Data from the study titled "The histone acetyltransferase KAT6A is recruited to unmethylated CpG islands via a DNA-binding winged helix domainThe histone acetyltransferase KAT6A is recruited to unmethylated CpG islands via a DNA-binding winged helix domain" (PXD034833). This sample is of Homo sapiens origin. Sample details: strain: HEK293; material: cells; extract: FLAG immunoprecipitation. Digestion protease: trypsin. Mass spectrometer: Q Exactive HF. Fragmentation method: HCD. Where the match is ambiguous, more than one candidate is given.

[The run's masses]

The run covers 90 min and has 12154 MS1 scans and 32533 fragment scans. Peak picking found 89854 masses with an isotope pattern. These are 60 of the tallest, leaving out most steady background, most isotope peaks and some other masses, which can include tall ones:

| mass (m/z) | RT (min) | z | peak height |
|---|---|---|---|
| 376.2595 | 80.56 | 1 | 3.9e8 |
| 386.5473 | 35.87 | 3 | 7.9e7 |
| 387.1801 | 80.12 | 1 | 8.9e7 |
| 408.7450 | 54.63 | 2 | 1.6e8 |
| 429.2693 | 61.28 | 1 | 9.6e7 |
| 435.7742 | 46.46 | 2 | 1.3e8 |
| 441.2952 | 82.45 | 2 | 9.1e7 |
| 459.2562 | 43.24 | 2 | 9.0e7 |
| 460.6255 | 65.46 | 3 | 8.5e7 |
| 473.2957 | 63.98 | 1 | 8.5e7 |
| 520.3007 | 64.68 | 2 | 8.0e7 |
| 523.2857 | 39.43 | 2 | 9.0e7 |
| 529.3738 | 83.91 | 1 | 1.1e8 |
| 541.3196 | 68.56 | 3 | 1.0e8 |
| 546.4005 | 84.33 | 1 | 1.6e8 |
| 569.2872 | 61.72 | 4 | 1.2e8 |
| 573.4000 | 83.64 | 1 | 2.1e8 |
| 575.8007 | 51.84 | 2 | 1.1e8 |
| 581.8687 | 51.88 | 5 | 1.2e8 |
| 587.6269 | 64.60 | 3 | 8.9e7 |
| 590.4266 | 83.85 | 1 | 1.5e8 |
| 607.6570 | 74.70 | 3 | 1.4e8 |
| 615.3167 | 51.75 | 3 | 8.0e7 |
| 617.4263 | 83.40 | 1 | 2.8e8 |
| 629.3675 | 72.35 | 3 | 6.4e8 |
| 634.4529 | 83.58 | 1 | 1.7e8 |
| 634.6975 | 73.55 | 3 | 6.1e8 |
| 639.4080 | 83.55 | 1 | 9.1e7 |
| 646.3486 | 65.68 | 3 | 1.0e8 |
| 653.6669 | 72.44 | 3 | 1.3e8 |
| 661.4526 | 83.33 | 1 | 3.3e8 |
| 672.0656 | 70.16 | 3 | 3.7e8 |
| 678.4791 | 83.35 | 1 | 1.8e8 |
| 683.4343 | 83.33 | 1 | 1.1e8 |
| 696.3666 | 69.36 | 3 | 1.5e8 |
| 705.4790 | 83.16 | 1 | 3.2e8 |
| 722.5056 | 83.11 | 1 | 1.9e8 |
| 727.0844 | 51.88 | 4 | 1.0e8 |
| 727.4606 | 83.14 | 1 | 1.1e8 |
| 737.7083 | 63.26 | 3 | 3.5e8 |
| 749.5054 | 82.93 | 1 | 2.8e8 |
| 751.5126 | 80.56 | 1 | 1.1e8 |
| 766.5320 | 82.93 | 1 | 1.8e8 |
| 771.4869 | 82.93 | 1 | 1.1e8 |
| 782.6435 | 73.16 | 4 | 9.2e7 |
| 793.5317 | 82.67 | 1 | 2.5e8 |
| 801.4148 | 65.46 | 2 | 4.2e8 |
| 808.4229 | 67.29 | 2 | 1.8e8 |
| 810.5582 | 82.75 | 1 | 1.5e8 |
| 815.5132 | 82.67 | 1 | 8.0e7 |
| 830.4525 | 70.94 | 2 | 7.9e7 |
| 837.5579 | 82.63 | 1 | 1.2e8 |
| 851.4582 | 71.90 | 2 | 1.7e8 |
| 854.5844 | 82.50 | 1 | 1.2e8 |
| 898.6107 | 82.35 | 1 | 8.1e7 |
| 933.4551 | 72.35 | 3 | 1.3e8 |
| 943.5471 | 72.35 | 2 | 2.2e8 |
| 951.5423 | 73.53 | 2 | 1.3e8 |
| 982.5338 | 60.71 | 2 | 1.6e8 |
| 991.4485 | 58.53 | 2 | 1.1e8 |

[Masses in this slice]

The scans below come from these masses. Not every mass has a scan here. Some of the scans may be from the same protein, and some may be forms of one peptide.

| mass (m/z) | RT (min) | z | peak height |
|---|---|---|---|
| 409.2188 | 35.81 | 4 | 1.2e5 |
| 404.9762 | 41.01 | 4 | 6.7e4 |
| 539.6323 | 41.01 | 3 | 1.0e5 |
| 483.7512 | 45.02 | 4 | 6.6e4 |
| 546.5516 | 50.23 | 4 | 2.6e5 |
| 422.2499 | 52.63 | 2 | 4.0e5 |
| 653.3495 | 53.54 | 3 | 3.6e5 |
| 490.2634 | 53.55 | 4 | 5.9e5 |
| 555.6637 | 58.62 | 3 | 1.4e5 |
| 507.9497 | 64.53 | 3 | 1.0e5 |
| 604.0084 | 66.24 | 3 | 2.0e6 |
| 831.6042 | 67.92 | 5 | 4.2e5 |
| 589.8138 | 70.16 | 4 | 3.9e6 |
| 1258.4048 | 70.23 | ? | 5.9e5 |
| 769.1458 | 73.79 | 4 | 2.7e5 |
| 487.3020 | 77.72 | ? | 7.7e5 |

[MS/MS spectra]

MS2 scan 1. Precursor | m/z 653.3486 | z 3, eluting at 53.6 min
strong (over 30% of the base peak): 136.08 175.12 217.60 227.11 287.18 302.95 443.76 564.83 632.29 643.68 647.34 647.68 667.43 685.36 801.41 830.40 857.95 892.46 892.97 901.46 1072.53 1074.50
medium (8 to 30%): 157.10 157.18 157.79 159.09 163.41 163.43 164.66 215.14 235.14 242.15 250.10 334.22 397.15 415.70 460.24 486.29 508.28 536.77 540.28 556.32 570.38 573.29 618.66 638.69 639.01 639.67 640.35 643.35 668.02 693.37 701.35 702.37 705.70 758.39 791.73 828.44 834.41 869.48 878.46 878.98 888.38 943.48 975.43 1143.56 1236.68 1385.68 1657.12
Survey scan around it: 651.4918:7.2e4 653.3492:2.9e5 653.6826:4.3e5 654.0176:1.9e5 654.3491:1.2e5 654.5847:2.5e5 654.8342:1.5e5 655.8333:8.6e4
Best hit: SRLSEQELEALELRER, near certain
Source protein: RNA-binding protein 5 (RBM5, P52756)
Explained peaks: y1 at 175.12, y7^2 at 443.76, b7 at 830.40, y4^2 at 287.18, y14^2 at 857.95, b2-NH3 at 227.11, b9 at 1072.53, y13^2 at 801.41, b15^2 iso1 at 892.97, parent-NH3^3 at 647.68, b15^2 at 892.46, y9^2 at 564.83, parent-H2O^3 at 647.34, y5-NH3 at 685.36, b6 at 701.35, b7^2 at 415.70, b10 at 1143.56, y7-NH3 at 869.48, y11^2 at 693.37, b9^2 at 536.77, b12 at 1385.68, y4-NH3 at 556.32, b5 at 573.29, b8 at 943.48, y8^2 at 508.28

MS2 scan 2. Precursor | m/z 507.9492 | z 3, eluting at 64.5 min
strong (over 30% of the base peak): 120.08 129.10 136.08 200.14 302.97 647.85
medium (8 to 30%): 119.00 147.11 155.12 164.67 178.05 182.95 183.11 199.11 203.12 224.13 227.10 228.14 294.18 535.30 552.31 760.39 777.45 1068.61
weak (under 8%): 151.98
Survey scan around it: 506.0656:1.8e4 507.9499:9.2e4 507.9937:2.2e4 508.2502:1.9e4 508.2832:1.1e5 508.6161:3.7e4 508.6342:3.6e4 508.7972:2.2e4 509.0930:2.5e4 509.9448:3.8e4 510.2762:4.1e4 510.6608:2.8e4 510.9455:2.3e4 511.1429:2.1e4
Best hit: NLPEYKELLQFK, very likely
Source protein: ZZ-type zinc finger-containing protein 3 (ZZZ3, Q8IYH5)
Explained peaks: a2 at 200.14, y10^2 at 647.85, y1-H2O at 129.10, Imm-F at 120.08, Imm-Y at 136.08, y6 at 777.45, PE internal at 227.10, PE-CO internal at 199.11, y2 at 294.18, y8 at 1068.61, b2 at 228.14, y1 at 147.11, PEYKEL internal at 760.39

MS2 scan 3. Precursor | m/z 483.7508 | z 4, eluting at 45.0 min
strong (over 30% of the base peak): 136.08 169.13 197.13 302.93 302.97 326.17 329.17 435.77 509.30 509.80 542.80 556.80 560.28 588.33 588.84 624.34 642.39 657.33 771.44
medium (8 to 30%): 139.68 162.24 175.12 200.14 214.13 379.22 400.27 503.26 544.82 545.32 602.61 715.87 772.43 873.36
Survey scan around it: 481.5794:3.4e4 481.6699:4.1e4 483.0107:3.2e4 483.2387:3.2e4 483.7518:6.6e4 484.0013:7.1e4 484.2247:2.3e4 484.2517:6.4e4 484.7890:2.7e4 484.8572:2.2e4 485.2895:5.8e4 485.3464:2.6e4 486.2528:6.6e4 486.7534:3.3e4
Best hit: SPRLPFRGNSYPGAAEGR, very likely
Source protein: Zinc finger protein 629 (ZNF629, Q9UEG4)
Explained peaks: Imm-Y at 136.08, y6 at 560.28, y7^2 at 329.17, b10^2 at 556.80, y7 at 657.33, y5 at 503.26, y1 at 175.12

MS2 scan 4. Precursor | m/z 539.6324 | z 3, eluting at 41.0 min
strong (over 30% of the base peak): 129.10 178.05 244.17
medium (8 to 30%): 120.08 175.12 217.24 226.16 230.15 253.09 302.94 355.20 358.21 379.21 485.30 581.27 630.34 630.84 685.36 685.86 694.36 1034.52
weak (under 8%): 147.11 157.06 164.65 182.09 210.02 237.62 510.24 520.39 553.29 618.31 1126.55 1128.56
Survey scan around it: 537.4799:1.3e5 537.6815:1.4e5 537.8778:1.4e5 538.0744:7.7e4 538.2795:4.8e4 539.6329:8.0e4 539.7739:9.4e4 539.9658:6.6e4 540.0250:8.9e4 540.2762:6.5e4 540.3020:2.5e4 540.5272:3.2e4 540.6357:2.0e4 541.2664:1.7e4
Best hit: TKQPKEC[+57.0215]FLIQPK, near certain
Source protein: Protein CMSS1 (CMSS1, Q9BQ75)
Explained peaks: y1-H2O at 129.10, y2 at 244.17, y11-NH3^2 at 685.86, y10^2 at 630.34, b2 at 230.15, y2-H2O at 226.16, y3-NH3 at 355.20, Imm-F at 120.08, b3 at 358.21, y4 at 485.30, y11-H2O^2 at 685.36, y8 at 1034.52, y1 at 147.11, b8^2 at 510.24

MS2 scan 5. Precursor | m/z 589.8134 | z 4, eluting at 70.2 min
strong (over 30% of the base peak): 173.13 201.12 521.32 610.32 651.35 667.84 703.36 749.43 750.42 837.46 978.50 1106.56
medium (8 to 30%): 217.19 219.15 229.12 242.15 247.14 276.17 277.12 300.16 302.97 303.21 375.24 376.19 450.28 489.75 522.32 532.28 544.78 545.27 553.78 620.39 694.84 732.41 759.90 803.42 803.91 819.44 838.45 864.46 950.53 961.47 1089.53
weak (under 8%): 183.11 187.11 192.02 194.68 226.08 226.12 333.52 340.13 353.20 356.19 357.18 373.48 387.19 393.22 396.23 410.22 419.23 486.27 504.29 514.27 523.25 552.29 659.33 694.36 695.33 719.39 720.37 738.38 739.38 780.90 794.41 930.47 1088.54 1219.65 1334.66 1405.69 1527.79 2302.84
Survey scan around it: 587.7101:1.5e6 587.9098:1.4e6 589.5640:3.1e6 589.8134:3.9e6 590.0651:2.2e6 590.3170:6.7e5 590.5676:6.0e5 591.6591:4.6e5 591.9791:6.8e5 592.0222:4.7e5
Best hit: not identified

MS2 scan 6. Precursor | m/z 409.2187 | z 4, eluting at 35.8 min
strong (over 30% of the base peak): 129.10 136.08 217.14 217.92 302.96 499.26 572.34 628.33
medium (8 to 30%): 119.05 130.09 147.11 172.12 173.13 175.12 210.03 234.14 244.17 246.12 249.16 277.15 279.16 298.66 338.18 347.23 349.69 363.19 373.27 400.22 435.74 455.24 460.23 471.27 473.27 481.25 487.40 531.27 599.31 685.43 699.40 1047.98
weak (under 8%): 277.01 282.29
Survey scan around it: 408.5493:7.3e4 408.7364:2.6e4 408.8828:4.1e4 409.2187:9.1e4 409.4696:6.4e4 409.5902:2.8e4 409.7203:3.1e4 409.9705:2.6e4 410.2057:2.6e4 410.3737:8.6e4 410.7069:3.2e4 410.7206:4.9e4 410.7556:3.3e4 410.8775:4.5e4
Best hit: YIKTSGNATVDHLSK, likely; alternatively YVKTTGNATVDHLSK, long shot
Source protein: E3 ubiquitin-protein ligase RING2 (RNF2, Q99496), if the peptide is right
Explained peaks under the best match: Imm-Y at 136.08, y1-H2O at 129.10, a2 at 249.16, y5 at 599.31, b9-NH3^2 at 460.23, y7^2 at 400.22, y2 at 234.14, y1 at 147.11, y3 at 347.23, y1-NH3 at 130.09, y8^2 at 435.74, b2 at 277.15, HLS internal at 338.18

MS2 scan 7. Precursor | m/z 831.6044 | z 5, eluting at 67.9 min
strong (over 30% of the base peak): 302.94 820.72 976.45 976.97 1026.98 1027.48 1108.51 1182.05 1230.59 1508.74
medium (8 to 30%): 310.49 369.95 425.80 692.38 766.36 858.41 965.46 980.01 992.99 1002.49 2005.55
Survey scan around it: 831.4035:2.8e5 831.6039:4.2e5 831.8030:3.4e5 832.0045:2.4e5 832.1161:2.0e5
Best hit: AIYDIERPDLITYEPFYTSGYDDKQERQSLGESPR picked at isotope +2, toss-up
Source protein: Actin-binding LIM protein 1 (ABLIM1, O14639), if the peptide is right
Explained peaks: y21^2 at 1230.59, y21^3 at 820.72, y19^2 at 1108.51, y18^2 iso1 at 1027.48, y18^2 at 1026.98, y20^2 at 1182.05, y17^2 at 976.45

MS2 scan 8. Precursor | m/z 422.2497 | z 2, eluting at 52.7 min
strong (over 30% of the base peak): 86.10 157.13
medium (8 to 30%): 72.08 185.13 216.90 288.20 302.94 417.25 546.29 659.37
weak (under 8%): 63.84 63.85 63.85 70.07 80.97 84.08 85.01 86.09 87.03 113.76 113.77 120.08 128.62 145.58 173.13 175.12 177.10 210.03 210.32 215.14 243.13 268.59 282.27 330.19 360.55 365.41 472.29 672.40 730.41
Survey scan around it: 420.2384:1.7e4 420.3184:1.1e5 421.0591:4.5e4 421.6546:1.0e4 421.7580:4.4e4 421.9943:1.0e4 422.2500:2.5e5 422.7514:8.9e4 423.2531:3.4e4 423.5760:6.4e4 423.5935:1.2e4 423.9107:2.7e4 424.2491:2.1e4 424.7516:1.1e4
Best hit: LALEELR, near certain
Source protein: E3 ubiquitin-protein ligase RING2 (RNF2, Q99496) (or a close relative)
Explained peaks: Imm-L/I at 86.10, a2 at 157.13, b2 at 185.13, y5 at 659.37, y4 at 546.29, y2 at 288.20, y3 at 417.25, y6 at 730.41, y1 at 175.12, y5^2 at 330.19

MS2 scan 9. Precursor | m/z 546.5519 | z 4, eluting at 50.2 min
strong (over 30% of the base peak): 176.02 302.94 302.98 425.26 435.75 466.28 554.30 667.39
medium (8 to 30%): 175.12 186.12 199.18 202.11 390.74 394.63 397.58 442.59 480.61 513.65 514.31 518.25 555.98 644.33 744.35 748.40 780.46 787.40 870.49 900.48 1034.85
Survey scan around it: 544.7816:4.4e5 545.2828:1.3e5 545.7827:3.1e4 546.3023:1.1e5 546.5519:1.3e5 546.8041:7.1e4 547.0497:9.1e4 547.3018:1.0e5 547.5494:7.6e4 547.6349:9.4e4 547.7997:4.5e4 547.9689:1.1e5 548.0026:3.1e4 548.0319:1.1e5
Best hit: SSQKSPELGKSSSVLLEHLR picked at isotope +1, very likely
Source protein: Zinc finger protein 629 (ZNF629, Q9UEG4)
Explained peaks: y5 at 667.39, y4 at 554.30, y3 at 425.26, y1 at 175.12, y12^3 at 442.59, y6 at 780.46, b7 at 744.35, b5 at 518.25, y6^2 at 390.74

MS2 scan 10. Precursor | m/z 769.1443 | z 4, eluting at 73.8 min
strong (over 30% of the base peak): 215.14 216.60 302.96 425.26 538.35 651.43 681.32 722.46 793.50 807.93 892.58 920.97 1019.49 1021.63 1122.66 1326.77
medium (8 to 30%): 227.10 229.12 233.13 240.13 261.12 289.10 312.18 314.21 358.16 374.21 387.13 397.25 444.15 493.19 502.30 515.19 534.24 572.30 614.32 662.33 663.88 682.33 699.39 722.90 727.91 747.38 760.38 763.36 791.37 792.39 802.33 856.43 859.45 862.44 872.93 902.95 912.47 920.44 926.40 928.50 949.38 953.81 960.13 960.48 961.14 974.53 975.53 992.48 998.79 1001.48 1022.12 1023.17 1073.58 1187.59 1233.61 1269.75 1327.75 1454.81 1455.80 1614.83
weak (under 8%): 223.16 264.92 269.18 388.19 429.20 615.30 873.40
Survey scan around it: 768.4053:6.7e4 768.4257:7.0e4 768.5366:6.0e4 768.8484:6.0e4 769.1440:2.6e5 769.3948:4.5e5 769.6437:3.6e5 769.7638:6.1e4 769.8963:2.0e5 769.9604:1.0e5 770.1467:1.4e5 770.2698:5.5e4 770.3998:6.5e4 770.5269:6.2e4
Best hit: TLVEEKPYLC[+57.0215]PEC[+57.0215]GAGFTEVAALLLHR, near certain
Source protein: Zinc finger protein 629 (ZNF629, Q9UEG4)
Explained peaks: y7 at 793.50, b2 at 215.14, y17^2 at 920.97, y10 at 1122.66, y6 at 722.46, y8 at 892.58, y4 at 538.35, y5 at 651.43, y9 at 1021.63, y15^2 at 807.93, y3 at 425.26, y12 at 1326.77, b9 at 1073.58, y17^3 at 614.32, b10 at 1233.61, y2 at 312.18, PE internal at 227.10, C[+57.0215]PE internal at 387.13, y14^2 at 727.91, PYLC[+57.0215] internal at 534.24, b5 at 572.30, y14 at 1454.81, y15 at 1614.83, y21^2 at 1187.59, y12^2 at 663.88, PEC[+57.0215]GA internal at 515.19, y11 at 1269.75, b3 at 314.21, y13^2 at 699.39, VEE internal at 358.16, PY internal at 261.12, VE internal at 229.12, y17-NH3^2 at 912.47, y9-H2O^2 at 502.30, y18-NH3^2 at 992.48, y25^3 at 953.81, PY-CO internal at 233.13, y7^2 at 397.25, PYL internal at 374.21, PEC[+57.0215]G internal at 444.15, C[+57.0215]GA internal at 289.10

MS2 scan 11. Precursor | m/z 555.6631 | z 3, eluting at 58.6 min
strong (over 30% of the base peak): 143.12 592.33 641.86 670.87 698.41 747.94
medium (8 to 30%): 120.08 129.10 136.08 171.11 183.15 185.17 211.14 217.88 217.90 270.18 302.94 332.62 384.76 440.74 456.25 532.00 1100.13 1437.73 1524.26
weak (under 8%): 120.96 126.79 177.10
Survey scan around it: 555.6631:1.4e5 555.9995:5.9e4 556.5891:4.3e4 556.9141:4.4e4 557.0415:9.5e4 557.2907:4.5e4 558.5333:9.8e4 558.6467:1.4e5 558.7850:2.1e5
Best hit: GLVLVPSRELAQQVR, very likely
Source protein: Probable ATP-dependent RNA helicase DDX28 (DDX28, Q9NUL7)
Explained peaks: y10^2 at 592.33, y12^2 at 698.41, y11^2 at 641.86, y13^2 at 747.94, a2 at 143.12, b3 at 270.18, b2 at 171.11

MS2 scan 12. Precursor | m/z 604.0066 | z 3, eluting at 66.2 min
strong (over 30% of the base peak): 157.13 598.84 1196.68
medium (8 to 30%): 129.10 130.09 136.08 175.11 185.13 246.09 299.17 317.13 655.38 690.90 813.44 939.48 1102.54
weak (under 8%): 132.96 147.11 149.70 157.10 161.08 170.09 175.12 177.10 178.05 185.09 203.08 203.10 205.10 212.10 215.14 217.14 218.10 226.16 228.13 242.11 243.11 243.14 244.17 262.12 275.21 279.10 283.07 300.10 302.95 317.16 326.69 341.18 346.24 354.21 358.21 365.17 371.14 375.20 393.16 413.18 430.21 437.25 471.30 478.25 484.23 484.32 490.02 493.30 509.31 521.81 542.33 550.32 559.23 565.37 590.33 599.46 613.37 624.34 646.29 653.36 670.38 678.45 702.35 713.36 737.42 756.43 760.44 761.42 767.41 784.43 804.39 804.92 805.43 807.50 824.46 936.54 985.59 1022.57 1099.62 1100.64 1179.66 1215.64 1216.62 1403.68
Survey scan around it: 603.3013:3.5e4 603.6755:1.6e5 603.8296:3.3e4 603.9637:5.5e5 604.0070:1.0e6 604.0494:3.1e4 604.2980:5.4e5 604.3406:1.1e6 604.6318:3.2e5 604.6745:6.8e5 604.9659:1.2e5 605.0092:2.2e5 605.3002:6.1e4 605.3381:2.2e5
Best hit: ALNMAIPGGPKFEPLVR, near certain
Source protein: Pre-mRNA-processing-splicing factor 8 (PRPF8, Q6P2Q9)
Explained peaks: y11^2 at 598.84, a2 at 157.13, y11 at 1196.68, NMA internal at 317.13, y12^2 at 655.38, NM internal at 246.09, y13^2 at 690.90, b2 at 185.13, b3 at 299.17, y15^2 at 813.44, y14^2 at 756.43, y4 at 484.32, NM-CO internal at 218.10, y10^2 at 550.32, y6 at 760.44, y8 at 985.59, y10 at 1099.62, LN internal at 228.13, PK internal at 226.16, y9^2 at 521.81, y1 at 175.12, y5 at 613.37, MA internal at 203.08, b4-NH3 at 413.18, y8^2 at 493.30, PGGPK internal at 437.25, y11-NH3 at 1179.66, b12-H2O^2 at 590.33, b4 at 430.21, PGG internal at 212.10, b5-NH3 at 484.23

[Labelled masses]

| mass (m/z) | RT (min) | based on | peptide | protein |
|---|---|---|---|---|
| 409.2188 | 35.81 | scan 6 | YIKTSGNATVDHLSK (uncertain) | RNF2, if the peptide is right |
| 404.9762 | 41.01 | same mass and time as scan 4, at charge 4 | TKQPKEC[+57.0215]FLIQPK | CMSS1 |
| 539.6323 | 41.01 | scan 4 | TKQPKEC[+57.0215]FLIQPK | CMSS1 |
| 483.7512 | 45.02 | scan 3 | SPRLPFRGNSYPGAAEGR | ZNF629 |
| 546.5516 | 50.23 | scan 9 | SSQKSPELGKSSSVLLEHLR picked at isotope +1 | ZNF629 |
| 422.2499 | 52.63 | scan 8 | LALEELR | RNF2 (or a close relative) |
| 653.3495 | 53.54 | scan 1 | SRLSEQELEALELRER | RBM5 |
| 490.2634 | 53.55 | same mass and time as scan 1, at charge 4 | SRLSEQELEALELRER | RBM5 |
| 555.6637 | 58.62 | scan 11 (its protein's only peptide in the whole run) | GLVLVPSRELAQQVR | DDX28 (rests on one peptide) |
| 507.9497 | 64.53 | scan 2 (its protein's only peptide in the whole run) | NLPEYKELLQFK | ZZZ3 (rests on one peptide) |
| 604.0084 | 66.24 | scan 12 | ALNMAIPGGPKFEPLVR | PRPF8 |
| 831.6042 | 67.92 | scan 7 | AIYDIERPDLITYEPFYTSGYDDKQERQSLGESPR picked at isotope +2 (uncertain) | ABLIM1, if the peptide is right |
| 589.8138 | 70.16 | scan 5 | unassigned | - |
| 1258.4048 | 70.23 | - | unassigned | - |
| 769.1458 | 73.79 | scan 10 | TLVEEKPYLC[+57.0215]PEC[+57.0215]GAGFTEVAALLLHR | ZNF629 |
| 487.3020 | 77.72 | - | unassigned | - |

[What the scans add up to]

- Scans 3, 9 and 10: 3 peptides of Zinc finger protein 629 (ZNF629, Q9UEG4). These scans cover residues 616-633, 741-760 and 835-861 of its 869 residues.